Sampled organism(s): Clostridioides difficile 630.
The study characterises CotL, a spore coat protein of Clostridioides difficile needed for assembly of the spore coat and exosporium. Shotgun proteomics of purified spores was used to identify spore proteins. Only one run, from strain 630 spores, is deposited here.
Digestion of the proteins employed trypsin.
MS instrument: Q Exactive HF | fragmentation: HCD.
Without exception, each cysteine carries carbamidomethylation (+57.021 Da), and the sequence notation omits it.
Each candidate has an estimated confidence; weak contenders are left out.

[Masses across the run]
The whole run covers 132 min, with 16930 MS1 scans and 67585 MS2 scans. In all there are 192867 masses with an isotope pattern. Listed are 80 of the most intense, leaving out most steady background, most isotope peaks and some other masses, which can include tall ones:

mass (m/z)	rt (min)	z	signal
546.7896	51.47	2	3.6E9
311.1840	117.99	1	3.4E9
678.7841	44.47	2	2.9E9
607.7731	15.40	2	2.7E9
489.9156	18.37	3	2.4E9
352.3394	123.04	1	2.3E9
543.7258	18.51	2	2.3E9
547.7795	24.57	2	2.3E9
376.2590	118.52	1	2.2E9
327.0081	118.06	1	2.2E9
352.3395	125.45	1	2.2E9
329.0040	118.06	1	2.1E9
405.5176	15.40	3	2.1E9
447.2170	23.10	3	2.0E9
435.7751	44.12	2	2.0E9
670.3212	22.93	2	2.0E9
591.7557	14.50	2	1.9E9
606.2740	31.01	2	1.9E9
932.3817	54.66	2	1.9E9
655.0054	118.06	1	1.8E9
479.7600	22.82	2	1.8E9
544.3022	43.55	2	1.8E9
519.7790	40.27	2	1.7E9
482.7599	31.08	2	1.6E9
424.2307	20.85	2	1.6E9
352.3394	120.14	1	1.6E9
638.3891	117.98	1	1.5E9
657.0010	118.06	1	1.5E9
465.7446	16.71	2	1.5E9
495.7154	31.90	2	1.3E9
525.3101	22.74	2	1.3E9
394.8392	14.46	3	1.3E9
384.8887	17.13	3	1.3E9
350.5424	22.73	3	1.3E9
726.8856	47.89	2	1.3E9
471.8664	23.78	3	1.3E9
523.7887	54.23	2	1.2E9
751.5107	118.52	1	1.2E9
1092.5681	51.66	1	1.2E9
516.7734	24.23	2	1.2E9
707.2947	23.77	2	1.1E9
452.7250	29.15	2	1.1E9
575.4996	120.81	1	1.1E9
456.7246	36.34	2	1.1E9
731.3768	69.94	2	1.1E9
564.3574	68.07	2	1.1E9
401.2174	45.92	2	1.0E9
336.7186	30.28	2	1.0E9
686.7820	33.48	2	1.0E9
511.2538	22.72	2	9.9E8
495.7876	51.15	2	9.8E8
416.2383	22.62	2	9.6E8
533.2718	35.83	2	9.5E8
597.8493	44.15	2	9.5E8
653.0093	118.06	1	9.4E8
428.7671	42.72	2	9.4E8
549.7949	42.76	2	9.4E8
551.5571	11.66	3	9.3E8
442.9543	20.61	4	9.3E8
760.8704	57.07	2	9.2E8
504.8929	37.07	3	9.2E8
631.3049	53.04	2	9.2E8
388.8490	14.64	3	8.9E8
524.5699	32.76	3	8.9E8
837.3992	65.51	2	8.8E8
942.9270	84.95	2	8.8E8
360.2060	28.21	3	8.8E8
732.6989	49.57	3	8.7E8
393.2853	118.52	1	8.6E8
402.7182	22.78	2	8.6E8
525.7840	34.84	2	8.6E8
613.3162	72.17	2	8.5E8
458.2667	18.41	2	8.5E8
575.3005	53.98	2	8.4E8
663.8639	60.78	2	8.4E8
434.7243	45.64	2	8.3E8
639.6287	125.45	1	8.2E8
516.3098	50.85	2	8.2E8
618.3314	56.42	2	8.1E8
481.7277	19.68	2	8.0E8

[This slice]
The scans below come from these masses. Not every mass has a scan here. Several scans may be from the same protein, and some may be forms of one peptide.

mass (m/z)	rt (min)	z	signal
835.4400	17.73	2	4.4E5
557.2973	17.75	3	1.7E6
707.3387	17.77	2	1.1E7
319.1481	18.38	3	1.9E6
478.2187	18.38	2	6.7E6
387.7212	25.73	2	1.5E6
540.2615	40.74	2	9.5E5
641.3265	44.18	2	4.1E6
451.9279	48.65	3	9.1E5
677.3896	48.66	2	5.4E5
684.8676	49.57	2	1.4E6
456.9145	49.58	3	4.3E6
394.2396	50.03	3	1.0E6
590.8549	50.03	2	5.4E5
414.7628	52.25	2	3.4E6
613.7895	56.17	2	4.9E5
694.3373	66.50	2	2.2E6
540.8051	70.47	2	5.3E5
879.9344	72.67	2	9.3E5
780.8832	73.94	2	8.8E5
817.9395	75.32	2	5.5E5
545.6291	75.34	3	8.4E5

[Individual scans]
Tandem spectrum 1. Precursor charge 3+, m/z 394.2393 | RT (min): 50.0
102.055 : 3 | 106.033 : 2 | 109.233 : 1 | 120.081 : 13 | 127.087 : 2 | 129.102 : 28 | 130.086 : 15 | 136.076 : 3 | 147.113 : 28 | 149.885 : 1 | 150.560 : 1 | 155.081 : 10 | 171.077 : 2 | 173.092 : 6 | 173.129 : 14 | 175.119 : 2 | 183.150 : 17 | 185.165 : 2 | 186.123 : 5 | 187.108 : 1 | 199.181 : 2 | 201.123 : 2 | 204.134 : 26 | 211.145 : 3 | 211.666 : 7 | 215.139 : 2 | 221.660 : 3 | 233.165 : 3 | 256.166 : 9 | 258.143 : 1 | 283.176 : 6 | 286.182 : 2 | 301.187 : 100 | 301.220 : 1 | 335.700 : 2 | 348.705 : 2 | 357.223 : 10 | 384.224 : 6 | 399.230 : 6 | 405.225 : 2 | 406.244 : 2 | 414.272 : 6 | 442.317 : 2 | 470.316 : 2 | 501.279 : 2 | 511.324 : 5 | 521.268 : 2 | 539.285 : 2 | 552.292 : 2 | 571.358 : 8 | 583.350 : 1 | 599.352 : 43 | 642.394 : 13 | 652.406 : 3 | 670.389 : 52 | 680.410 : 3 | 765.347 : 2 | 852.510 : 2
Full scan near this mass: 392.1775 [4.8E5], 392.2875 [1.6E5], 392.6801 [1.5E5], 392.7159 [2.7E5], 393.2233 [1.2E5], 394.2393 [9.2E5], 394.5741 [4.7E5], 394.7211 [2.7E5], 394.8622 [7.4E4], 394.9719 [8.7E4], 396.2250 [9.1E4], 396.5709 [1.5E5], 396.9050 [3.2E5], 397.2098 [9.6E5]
Candidate peptides:
1) SIRIEAPIPGK	firm, 99%
Peak assignments: 301.187 y3; 670.389 b6; 599.352 b5; 129.102 y1-H2O; 147.113 y1; 204.134 y2; 183.150 internal-PI-CO; 130.086 y1-NH3; 173.129 a2; 642.394 a6; 357.223 b3; 155.081 internal-PG; 256.166 y5^2; 571.358 a5; 414.272 y4; 384.224 b7^2; 283.176 y3-H2O; 511.324 y5; 186.123 y2-H2O; 102.055 imm(E); 211.145 internal-PI; 335.700 b6^2; 201.123 b2; 127.087 internal-PG-CO; 187.108 y2-NH3

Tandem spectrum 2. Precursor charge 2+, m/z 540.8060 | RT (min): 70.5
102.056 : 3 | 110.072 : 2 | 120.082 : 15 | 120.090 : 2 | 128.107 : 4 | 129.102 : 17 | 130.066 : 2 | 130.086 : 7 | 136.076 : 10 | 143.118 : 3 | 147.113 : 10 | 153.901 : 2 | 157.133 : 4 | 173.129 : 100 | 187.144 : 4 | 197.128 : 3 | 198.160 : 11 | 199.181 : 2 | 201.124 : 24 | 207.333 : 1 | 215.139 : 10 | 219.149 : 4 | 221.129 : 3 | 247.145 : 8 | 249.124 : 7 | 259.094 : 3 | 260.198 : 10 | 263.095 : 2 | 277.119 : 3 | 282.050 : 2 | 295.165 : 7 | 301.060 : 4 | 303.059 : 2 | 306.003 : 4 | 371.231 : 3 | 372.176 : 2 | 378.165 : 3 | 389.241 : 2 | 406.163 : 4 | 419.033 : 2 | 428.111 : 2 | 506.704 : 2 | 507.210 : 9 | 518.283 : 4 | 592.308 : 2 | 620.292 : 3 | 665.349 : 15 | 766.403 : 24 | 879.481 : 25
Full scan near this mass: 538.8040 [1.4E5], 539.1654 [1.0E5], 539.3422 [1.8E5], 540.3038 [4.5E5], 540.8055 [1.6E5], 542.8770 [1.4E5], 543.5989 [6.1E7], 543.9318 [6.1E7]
Candidate peptides:
1) SIITFEELK at M+1	firm, 99%
Peak assignments: 173.129 a2; 879.481 y7; 201.124 b2; 766.403 y6; 129.102 y1-H2O; 120.082 imm(F); 665.349 y5; 215.139 internal-IT; 260.198 y2; 147.113 y1; 507.210 internal-TFEE; 249.124 internal-TF; 130.086 y1-NH3; 518.283 y4; 187.144 internal-IT-CO; 406.163 internal-FEE; 102.056 imm(E); 378.165 internal-TFE; 277.119 internal-FE; 221.129 internal-TF-CO; 371.231 y3-H2O; 259.094 internal-EE; 197.128 internal-IT-H2O; 389.241 y3; 372.176 internal-EEL

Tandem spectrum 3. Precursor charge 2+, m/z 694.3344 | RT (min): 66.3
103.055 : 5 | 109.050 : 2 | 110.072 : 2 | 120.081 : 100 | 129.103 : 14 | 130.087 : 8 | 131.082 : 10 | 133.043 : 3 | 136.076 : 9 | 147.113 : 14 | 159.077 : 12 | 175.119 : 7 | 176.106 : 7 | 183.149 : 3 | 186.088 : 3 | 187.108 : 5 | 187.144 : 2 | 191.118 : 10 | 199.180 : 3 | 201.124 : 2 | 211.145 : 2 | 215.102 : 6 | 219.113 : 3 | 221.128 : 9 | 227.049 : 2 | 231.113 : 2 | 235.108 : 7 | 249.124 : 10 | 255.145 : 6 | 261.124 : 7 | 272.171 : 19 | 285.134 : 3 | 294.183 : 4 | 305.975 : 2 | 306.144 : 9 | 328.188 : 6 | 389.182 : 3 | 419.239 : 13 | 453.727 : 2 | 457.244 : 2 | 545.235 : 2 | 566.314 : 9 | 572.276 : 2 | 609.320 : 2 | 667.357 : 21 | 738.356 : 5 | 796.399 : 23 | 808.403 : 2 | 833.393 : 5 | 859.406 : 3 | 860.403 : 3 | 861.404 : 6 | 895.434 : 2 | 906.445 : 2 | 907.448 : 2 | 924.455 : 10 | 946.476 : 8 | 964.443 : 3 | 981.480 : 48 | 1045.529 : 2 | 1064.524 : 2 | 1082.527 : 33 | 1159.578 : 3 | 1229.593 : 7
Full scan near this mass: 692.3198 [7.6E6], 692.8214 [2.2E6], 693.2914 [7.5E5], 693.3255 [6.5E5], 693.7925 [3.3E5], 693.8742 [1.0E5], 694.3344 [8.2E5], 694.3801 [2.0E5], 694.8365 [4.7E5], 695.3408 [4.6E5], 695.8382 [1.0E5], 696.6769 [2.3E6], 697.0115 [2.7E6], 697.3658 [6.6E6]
Candidate peptides:
1) SAFTGQETFFPR	firm, 99%
Peak assignments: 120.081 imm(F); 981.480 y8; 1082.527 y9; 796.399 y6; 667.357 y5; 272.171 y2; 419.239 y3; 159.077 b2; 191.118 internal-AF-CO; 249.124 internal-FT; 924.455 y7; 131.082 a2; 221.128 internal-FT-CO; 566.314 y4; 306.144 b3; 1229.593 y10; 175.119 y1; 255.145 y2-NH3; 389.182 b4-H2O; 219.113 internal-AF; 186.088 internal-GQ; 453.727 y7-H2O^2; 906.445 y7-H2O; 231.113 internal-FT-H2O; 1064.524 y9-H2O

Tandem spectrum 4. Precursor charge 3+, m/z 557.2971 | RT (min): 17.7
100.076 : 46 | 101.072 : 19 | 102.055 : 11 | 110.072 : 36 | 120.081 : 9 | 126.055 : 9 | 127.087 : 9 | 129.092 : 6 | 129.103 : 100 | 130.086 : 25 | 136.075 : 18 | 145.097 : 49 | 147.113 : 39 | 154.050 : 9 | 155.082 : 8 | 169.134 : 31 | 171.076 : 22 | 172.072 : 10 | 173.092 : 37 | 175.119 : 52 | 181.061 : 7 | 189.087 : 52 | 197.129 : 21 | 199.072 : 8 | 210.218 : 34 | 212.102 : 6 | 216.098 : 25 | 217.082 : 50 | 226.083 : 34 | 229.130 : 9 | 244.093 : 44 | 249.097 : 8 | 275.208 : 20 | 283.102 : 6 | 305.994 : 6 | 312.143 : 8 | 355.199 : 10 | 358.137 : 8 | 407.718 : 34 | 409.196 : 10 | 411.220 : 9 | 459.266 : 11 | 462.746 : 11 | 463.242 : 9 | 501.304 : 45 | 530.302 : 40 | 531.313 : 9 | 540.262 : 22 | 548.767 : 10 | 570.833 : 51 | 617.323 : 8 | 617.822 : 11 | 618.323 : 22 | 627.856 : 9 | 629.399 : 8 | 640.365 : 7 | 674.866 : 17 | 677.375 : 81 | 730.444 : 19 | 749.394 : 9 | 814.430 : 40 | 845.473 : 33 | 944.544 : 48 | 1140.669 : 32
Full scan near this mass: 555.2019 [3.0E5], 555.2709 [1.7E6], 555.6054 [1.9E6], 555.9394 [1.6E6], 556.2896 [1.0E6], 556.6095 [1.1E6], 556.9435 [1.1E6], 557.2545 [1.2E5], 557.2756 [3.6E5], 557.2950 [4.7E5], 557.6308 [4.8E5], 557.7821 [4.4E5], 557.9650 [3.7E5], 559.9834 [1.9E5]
Candidate peptides:
1) ATNENPVVDTKPEKK	firm, 99%
Peak assignments: 129.103 y1-H2O; 570.833 y10^2; 145.097 a2; 944.544 y8; 501.304 y4; 147.113 y1; 173.092 b2; 845.473 y7; 1140.669 y10; 130.086 y1-NH3; 275.208 y2; 730.444 y6; 102.055 imm(E); 355.199 internal-KPE; 749.394 y13^2; 627.856 y11^2; 155.082 b2-H2O; 629.399 y5; 358.137 internal-NEN; 640.365 internal-PVVDTK

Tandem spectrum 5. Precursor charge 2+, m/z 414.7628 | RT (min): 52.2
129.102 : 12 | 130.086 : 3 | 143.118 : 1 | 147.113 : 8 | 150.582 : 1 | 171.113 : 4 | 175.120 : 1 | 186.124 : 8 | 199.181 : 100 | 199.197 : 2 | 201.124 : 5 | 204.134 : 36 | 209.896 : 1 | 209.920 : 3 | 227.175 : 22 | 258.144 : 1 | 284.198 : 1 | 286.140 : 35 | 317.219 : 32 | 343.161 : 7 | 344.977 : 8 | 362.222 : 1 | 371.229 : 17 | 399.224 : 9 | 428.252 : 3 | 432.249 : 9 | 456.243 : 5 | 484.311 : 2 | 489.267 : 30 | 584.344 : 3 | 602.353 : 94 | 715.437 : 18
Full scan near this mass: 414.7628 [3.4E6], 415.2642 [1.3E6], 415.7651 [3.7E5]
Candidate peptides:
1) IIIGDIGK	firm, 99%
Peak assignments: 199.181 a2; 602.353 y6; 204.134 y2; 286.140 internal-IGD; 317.219 y3; 489.267 y5; 227.175 b2; 715.437 y7; 129.102 y1-H2O; 399.224 internal-IIGD; 432.249 y4; 186.124 y2-H2O; 147.113 y1; 343.161 internal-GDIG; 171.113 internal-IG; 130.086 y1-NH3; 584.344 y6-H2O; 284.198 internal-IIG; 143.118 internal-IG-CO

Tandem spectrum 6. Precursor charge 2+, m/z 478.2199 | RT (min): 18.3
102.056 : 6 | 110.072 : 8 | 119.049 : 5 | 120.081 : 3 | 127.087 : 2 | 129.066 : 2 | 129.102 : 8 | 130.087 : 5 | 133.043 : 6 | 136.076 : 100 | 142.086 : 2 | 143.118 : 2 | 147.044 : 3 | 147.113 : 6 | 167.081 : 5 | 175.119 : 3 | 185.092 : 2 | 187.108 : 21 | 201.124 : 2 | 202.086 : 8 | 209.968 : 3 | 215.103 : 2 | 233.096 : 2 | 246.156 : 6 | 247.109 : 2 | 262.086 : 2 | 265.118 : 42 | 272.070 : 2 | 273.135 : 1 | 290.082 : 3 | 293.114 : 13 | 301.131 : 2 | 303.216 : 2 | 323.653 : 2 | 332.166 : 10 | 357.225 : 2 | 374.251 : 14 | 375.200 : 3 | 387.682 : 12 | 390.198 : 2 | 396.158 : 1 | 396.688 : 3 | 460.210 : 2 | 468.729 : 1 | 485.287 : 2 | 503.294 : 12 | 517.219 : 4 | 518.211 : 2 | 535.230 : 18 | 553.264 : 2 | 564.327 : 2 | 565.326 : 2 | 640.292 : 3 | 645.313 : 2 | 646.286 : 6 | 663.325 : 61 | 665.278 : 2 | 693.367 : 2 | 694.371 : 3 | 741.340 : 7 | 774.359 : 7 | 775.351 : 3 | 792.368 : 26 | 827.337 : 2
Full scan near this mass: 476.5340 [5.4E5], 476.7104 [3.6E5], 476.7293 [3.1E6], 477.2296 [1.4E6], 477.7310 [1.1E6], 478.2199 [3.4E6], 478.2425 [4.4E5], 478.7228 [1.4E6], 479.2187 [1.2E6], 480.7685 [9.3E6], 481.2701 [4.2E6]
Candidate peptides:
1) DVTSYNEK	firm, 98%
Peak assignments: 136.076 imm(Y); 187.108 a2; 129.102 y1-H2O; 741.340 y6; 147.113 y1; 102.056 imm(E); 130.087 y1-NH3; 640.292 y5; 390.198 y3; 215.103 b2; 553.264 y4

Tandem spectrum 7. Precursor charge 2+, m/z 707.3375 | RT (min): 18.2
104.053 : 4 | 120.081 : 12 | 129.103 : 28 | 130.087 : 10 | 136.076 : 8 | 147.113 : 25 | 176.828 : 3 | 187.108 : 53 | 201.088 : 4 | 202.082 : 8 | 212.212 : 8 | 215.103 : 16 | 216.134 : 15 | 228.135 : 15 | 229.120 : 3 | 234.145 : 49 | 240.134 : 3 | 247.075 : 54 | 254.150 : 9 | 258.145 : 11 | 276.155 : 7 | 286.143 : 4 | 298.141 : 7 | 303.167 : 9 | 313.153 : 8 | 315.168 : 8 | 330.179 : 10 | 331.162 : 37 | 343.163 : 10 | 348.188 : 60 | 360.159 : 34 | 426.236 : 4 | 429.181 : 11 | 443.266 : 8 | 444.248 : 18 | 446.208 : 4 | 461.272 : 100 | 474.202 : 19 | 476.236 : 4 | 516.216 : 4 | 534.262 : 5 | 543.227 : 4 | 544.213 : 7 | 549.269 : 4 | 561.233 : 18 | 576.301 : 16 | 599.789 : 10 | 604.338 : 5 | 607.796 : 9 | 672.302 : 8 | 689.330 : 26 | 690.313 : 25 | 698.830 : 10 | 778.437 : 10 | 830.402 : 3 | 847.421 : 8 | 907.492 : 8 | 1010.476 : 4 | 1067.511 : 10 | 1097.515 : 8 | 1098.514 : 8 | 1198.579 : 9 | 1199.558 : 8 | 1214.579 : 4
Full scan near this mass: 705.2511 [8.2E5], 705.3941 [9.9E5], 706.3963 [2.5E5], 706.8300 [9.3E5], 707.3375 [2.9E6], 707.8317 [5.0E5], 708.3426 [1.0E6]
Candidate peptides:
1) DVTSYNEKAEEK at M+1	good, 90%
Peak assignments: 187.108 a2; 129.103 y1-H2O; 147.113 y1; 215.103 b2; 258.145 y2-H2O; 130.087 y1-NH3; 599.789 y10^2; 1198.579 y10; 847.421 y7; 136.076 imm(Y); 1098.514 y9+i; 1097.515 y9; 298.141 b3-H2O; 276.155 y2; 604.338 y5; 476.236 y4; 1010.476 y8; 549.269 y9^2; 830.402 y7-NH3

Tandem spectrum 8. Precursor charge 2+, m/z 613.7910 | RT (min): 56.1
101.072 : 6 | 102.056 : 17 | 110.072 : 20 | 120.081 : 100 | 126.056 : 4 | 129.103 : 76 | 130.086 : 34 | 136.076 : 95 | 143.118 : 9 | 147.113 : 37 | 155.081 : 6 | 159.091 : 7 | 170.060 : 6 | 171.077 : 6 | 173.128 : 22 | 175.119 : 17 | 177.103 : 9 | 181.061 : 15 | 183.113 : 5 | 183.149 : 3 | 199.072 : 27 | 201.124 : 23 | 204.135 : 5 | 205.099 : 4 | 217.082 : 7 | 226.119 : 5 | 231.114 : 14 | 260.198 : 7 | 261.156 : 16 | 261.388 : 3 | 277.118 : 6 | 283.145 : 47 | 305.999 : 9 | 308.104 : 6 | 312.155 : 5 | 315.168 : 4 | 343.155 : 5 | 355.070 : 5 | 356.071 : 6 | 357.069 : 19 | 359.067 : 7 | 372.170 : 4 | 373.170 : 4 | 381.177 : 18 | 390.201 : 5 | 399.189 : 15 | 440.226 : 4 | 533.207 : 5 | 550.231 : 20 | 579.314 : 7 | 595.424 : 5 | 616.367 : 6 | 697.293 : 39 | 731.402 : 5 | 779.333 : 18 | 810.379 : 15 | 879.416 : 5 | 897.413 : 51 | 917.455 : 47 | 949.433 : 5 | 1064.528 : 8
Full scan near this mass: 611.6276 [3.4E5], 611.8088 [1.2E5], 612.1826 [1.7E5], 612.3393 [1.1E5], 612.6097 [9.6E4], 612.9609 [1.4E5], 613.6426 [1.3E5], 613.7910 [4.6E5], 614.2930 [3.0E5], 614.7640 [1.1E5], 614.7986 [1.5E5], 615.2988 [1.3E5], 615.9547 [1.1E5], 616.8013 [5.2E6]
Candidate peptides:
1) ESISLFCENK	firm, 99%
Peak assignments: 120.081 imm(F); 129.103 y1-H2O; 897.413 y7; 697.293 y5; 147.113 y1; 130.086 y1-NH3; 199.072 b2-H2O; 550.231 y4; 102.056 a1; 261.156 y2; 399.189 b4-H2O; 810.379 y6; 217.082 b2; 312.155 b3-H2O; 533.207 y4-NH3; 390.201 y3; 373.170 y3-NH3

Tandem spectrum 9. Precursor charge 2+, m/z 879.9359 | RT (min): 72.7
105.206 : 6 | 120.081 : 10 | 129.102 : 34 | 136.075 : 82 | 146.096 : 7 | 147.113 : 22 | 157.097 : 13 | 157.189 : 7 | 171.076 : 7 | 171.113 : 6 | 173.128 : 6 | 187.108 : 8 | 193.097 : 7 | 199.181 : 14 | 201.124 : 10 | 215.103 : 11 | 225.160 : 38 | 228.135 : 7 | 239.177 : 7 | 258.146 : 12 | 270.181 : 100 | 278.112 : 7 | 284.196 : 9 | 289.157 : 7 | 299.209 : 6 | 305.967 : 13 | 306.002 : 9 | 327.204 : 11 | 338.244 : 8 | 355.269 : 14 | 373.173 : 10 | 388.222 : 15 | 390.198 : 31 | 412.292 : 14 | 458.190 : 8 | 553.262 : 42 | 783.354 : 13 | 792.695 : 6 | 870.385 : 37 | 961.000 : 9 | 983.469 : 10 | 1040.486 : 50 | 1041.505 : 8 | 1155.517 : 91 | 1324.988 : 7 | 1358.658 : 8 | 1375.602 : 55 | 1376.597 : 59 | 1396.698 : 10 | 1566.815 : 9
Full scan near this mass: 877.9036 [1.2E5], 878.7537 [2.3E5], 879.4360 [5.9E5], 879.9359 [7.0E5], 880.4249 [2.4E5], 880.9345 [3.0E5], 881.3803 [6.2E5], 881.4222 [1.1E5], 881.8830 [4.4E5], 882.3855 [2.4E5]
Candidate peptides:
1) VGLLGYN(deam)GLSTEYNEK at M+1	good, 90%
Peak assignments: 270.181 b3; 1155.517 y10; 136.075 imm(Y); 1376.597 y12+i; 1375.602 y12; 1040.486 y9; 553.262 y4; 870.385 y7; 129.102 a2; 390.198 y3; 147.113 y1; 783.354 y6; 157.097 b2; 258.146 y2-H2O; 201.124 internal-LS; 373.173 y3-NH3; 983.469 y8; 284.196 internal-GLL; 278.112 internal-YN; 173.128 internal-LS-CO; 171.113 internal-GL

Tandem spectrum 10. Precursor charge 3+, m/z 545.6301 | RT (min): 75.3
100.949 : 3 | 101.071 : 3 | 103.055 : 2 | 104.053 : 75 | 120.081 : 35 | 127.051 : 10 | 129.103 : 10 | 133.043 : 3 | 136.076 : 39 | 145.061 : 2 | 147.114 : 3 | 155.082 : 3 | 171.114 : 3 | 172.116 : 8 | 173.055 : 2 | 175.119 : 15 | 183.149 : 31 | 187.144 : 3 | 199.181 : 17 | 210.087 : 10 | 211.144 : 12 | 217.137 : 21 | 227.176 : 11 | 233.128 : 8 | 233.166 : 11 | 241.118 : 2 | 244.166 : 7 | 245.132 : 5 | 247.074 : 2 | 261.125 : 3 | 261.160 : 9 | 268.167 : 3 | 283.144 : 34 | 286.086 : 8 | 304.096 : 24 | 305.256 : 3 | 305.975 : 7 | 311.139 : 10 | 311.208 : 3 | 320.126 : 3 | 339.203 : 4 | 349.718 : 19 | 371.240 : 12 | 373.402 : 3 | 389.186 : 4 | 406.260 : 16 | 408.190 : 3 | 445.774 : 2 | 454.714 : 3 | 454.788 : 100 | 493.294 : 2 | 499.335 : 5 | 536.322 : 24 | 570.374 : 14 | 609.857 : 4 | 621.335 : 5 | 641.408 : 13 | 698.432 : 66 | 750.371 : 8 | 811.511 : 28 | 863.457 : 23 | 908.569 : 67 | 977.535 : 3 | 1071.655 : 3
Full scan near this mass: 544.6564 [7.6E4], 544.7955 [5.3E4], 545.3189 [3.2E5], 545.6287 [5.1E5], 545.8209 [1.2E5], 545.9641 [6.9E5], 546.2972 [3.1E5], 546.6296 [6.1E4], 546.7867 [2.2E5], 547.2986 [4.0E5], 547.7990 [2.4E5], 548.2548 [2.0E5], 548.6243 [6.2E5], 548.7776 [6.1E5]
Candidate peptides:
1) GDMLFYPLGAAKPVR	firm, 99%
Peak assignments: 454.788 y9^2; 104.053 imm(M); 908.569 y9; 698.432 y7; 136.076 imm(Y); 120.081 imm(F); 283.144 internal-FY-CO; 183.149 internal-PL-CO; 811.511 y8; 304.096 b3; 536.322 y10^2; 217.137 internal-ML-CO; 349.718 y7^2; 406.260 y8^2; 175.119 y1; 570.374 y5; 641.408 y6; 211.144 internal-PL; 371.240 y3; 233.166 internal-LF-CO; 311.139 internal-FY; 261.160 internal-LF; 233.128 internal-YP-CO; 286.086 b3-H2O; 245.132 internal-ML; 499.335 y4; 339.203 internal-PLGA; 609.857 y11^2; 268.167 internal-PLG; 261.125 internal-YP; 171.114 internal-LG; 408.190 internal-FYP; 247.074 internal-DM; 145.061 a2; 173.055 b2

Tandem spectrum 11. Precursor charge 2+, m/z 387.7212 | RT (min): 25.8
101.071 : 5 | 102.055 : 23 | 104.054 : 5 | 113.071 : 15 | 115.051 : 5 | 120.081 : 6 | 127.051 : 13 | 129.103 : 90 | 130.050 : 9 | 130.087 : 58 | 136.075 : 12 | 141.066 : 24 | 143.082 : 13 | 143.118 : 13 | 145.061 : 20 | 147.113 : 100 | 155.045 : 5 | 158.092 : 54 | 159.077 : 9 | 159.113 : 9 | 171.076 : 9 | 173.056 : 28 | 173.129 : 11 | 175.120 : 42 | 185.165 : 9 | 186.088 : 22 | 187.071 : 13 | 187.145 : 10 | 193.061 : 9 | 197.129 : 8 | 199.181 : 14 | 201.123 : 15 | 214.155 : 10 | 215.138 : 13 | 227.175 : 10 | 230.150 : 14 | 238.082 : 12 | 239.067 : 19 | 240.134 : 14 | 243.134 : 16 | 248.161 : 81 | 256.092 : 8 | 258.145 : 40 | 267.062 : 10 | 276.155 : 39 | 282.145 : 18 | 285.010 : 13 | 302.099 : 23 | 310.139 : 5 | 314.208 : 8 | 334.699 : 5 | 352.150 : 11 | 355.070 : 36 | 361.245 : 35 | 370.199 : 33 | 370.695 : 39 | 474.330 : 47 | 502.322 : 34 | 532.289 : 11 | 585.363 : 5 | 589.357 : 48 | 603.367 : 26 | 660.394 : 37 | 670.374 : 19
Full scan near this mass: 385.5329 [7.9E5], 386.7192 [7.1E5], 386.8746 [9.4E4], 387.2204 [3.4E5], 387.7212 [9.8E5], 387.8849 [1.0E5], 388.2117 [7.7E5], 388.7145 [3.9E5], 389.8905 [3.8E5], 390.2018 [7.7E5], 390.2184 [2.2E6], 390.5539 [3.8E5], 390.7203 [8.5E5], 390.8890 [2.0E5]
Candidate peptides:
1) NASLLEK	good, 95%
Peak assignments: 147.113 y1; 129.103 y1-H2O; 130.087 y1-NH3; 158.092 a2; 589.357 y5; 258.145 y2-H2O; 276.155 y2; 660.394 y6; 502.322 y4; 102.055 imm(E); 186.088 b2; 314.208 internal-SLL; 256.092 b3-NH3

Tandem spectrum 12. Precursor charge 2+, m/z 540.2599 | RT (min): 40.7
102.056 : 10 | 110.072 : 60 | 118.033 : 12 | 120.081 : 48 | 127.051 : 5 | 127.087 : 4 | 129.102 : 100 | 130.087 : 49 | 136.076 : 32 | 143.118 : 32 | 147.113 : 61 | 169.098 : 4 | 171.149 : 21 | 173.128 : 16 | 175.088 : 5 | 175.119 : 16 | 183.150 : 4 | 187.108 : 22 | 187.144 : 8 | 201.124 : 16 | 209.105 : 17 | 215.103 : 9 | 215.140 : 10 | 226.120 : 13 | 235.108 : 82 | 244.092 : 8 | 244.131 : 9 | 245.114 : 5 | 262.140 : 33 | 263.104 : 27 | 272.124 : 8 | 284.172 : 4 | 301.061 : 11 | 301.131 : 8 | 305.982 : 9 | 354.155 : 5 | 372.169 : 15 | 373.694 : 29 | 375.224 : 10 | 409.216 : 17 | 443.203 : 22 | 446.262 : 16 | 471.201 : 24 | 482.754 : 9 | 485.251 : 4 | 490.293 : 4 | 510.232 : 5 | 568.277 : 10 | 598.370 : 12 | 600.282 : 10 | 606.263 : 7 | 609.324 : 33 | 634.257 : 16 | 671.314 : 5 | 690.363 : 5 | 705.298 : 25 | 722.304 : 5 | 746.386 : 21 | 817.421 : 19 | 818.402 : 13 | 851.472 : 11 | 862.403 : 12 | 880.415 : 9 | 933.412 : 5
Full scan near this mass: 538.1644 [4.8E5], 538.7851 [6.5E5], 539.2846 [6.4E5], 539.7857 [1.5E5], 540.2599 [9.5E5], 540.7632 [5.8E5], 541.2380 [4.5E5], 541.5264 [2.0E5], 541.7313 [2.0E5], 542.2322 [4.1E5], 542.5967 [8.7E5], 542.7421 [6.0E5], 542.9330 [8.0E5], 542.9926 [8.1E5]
Candidate peptides:
1) DFAHYAIDK	firm, 99%
Peak assignments: 129.102 y1-H2O; 235.108 a2; 147.113 y1; 110.072 imm(H); 130.087 y1-NH3; 120.081 imm(F); 262.140 y2; 609.324 y5; 136.076 imm(Y); 373.694 y6^2; 263.104 b2; 705.298 b6; 471.201 b4; 443.203 a4; 746.386 y6; 817.421 y7; 209.105 internal-AH; 409.216 y7^2; 634.257 b5; 446.262 y4; 372.169 internal-AHY; 375.224 y3; 244.131 y2-H2O; 482.754 y8^2; 301.131 internal-HY; 933.412 b8; 245.114 y2-NH3; 485.251 internal-HYAI

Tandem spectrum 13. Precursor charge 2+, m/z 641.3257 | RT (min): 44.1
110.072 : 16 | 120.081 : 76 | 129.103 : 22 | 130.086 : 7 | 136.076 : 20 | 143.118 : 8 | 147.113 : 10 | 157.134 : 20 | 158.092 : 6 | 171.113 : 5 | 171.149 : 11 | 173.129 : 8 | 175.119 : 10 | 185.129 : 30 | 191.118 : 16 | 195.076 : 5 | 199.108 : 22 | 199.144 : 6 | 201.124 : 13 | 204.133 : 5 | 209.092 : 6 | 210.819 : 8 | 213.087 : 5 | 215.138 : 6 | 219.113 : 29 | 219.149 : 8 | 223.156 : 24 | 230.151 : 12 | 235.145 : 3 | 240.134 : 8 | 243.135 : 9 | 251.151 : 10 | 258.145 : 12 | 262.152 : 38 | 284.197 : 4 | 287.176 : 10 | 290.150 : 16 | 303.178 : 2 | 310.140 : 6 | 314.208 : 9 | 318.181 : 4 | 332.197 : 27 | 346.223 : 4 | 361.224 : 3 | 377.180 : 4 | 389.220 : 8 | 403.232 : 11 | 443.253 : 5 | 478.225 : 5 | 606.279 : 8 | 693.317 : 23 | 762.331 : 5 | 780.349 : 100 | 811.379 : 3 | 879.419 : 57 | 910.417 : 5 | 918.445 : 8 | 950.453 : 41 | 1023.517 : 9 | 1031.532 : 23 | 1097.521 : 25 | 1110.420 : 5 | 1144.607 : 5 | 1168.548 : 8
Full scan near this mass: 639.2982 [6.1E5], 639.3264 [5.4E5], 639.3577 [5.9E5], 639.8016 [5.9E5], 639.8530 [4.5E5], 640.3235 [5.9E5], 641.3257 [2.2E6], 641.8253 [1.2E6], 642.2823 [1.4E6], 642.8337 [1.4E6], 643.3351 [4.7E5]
Candidate peptides:
1) IAFAVSSQTDSR	firm, 99%
Peak assignments: 780.349 y7; 120.081 imm(F); 879.419 y8; 950.453 y9; 262.152 y2; 185.129 b2; 219.113 internal-AF; 332.197 b3; 1097.521 y10; 693.317 y6; 157.134 a2; 290.150 internal-AFA; 191.118 internal-AF-CO; 258.145 internal-AVS; 403.232 b4; 175.119 y1; 606.279 y5; 143.118 internal-AV-CO; 1168.548 y11; 240.134 internal-AVS-H2O; 389.220 internal-AFAV; 158.092 y1-NH3; 762.331 y7-H2O; 171.113 internal-AV; 478.225 y4; 318.181 internal-FAV; 377.180 y3

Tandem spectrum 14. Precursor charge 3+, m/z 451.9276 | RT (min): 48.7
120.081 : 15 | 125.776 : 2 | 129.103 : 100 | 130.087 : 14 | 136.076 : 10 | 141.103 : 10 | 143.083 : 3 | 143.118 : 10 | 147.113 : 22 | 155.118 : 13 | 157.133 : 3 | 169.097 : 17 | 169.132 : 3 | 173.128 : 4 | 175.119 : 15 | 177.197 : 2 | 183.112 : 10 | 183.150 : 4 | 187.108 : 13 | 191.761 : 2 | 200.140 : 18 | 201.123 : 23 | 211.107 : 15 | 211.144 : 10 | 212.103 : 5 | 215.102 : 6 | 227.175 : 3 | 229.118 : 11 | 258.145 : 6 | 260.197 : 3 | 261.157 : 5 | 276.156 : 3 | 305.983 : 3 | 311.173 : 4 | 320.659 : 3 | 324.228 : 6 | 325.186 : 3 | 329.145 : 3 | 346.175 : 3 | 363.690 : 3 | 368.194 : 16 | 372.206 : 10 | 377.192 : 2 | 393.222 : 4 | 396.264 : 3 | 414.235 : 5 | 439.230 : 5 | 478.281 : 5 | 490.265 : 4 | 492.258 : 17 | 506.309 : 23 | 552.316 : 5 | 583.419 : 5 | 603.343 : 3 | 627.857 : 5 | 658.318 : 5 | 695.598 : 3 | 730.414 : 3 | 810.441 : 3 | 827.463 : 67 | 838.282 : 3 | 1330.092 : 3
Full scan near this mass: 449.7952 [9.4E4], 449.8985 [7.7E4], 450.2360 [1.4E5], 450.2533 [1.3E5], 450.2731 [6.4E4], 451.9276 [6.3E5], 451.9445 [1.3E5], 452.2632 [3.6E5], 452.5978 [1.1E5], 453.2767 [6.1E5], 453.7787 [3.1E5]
Candidate peptides:
1) VDIAKPNLNIEK	good, 95%
Peak assignments: 129.103 y1-H2O; 827.463 y7; 147.113 y1; 130.087 y1-NH3; 187.108 a2; 215.102 b2; 258.145 y2-H2O; 414.235 y7^2; 439.230 internal-PNLN; 627.857 y11^2; 478.281 y8^2; 552.316 internal-PNLNI; 276.156 y2; 810.441 y7-NH3; 325.186 internal-PNL; 730.414 y6

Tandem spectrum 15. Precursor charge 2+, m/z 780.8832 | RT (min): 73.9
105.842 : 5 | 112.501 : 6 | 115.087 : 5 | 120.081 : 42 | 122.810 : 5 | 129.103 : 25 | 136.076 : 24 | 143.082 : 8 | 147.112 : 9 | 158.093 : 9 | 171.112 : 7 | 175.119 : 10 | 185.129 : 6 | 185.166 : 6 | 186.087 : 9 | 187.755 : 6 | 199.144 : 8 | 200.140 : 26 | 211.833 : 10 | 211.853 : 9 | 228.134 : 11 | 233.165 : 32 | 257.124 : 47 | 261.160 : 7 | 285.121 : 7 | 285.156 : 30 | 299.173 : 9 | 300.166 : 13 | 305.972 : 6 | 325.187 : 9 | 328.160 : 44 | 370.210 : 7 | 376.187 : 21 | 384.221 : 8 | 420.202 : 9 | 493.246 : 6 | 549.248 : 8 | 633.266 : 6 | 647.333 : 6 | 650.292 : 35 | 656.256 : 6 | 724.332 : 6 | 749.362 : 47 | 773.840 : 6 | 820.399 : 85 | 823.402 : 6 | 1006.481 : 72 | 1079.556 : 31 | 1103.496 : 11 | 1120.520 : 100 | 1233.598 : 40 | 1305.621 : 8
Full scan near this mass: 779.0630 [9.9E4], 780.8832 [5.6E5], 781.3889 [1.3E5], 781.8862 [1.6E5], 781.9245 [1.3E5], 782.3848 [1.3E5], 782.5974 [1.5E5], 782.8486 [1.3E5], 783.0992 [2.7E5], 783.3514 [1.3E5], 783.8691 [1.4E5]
Candidate peptides:
1) AANALNWAVTEMNR	firm, 99%
Peak assignments: 1120.520 y9; 820.399 y7; 1006.481 y8; 257.124 b3; 749.362 y6; 328.160 b4; 1233.598 y10; 650.292 y5; 200.140 internal-LN-CO; 300.166 a4; 1103.496 y9-NH3; 228.134 internal-LN; 175.119 y1; 299.173 internal-NAL; 158.093 y1-NH3; 420.202 y3; 186.087 internal-AN; 549.248 y4; 143.082 b2; 370.210 internal-ANAL; 171.112 internal-AV; 633.266 y5-NH3; 724.332 b7-NH3; 185.129 internal-AL; 115.087 a2

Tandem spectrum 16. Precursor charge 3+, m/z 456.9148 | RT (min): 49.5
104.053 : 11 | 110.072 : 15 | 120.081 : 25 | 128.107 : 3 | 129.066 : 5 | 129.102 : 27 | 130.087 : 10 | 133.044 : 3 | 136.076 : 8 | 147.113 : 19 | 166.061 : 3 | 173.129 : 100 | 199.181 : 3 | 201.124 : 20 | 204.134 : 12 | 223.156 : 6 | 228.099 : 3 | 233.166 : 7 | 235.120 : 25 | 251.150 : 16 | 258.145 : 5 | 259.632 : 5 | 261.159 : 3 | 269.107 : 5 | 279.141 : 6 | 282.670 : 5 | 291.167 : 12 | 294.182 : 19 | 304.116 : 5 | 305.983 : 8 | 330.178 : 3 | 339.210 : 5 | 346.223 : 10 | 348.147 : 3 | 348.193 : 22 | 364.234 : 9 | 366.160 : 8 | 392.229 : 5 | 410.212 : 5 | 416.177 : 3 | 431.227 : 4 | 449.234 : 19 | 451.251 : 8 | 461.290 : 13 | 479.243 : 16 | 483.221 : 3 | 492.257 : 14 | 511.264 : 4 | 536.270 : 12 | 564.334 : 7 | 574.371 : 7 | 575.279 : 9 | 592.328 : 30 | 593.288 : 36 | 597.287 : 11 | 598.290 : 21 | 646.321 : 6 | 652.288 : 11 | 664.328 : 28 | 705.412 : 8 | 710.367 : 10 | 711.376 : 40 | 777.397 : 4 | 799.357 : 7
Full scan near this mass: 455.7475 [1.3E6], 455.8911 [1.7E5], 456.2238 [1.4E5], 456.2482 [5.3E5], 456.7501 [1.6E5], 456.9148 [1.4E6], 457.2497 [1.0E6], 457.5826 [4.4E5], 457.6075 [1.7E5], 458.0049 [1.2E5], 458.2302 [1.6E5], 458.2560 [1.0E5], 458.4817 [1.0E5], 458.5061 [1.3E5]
Candidate peptides:
1) MPHLLIAGSTGSGK	firm, 99%
Peak assignments: 593.288 y7; 592.328 b5; 664.328 y8; 129.102 y1-H2O; 348.193 y4; 147.113 y1; 449.234 y5; 479.243 b4; 110.072 imm(H); 461.290 internal-PHLL; 536.270 y6; 204.134 y2; 291.167 y3; 104.053 imm(M); 130.087 y1-NH3; 575.279 y7-H2O; 364.234 internal-HLL; 705.412 b6; 366.160 b3; 451.251 a4; 574.371 internal-PHLLI; 564.334 a5; 646.321 y8-H2O; 259.632 y6-H2O^2; 431.227 y5-H2O; 348.147 b3-H2O; 330.178 y4-H2O

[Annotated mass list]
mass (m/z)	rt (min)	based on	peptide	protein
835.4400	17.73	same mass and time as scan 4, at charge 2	ATNENPVVDTKPEKK	ftsK
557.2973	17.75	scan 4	ATNENPVVDTKPEKK	ftsK
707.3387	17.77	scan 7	DVTSYNEKAEEK at M+1	ftsK
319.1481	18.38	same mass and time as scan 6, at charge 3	DVTSYNEK	ftsK
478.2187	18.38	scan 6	DVTSYNEK	ftsK
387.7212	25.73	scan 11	NASLLEK	ftsK
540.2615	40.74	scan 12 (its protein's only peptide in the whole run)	DFAHYAIDK	Lipoprotein (Q18CR2) (rests on one peptide)
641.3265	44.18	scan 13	IAFAVSSQTDSR	ftsK
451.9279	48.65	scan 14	VDIAKPNLNIEK	ftsK
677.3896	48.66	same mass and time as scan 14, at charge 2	VDIAKPNLNIEK	ftsK
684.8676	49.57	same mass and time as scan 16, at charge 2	MPHLLIAGSTGSGK	ftsK
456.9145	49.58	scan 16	MPHLLIAGSTGSGK	ftsK
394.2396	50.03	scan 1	SIRIEAPIPGK	ftsK
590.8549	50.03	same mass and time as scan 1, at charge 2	SIRIEAPIPGK	ftsK
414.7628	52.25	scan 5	IIIGDIGK	ftsK
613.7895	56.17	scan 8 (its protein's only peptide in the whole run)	ESISLFCENK	purN (rests on one peptide)
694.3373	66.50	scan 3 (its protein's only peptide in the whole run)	SAFTGQETFFPR	DUF4004 family protein (Q183T3) (rests on one peptide)
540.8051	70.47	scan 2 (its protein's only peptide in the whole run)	SIITFEELK at M+1	DUF4004 family protein (Q183T3) (rests on one peptide)
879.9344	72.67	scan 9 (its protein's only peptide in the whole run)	VGLLGYN(deam)GLSTEYNEK at M+1	Lipoprotein (Q18CR2) (rests on one peptide)
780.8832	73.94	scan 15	AANALNWAVTEMNR	ftsK
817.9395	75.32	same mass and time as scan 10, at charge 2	GDMLFYPLGAAKPVR	ftsK
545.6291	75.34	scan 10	GDMLFYPLGAAKPVR	ftsK

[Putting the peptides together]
- Scans 1, 4, 5, 6, 7, 10, 11, 13, 14, 15 and 16: 11 peptides of DNA FtsK/SpoIIIE translocase (ftsK, Q18BI9). These scans cover residues 291-317, 361-367, 418-428, 473-494, 546-559, 571-582, 646-657 and 672-686 of its 803 residues.
- Scans 2 and 3: 2 peptides of DUF4004 family protein (CD630_28460, Q183T3). These scans cover residues 39-50 and 132-140 of its 206 residues.
- Scans 9 and 12: 2 peptides of Lipoprotein (CD630_01730, Q18CR2). These scans cover residues 187-202 and 241-249 of its 355 residues.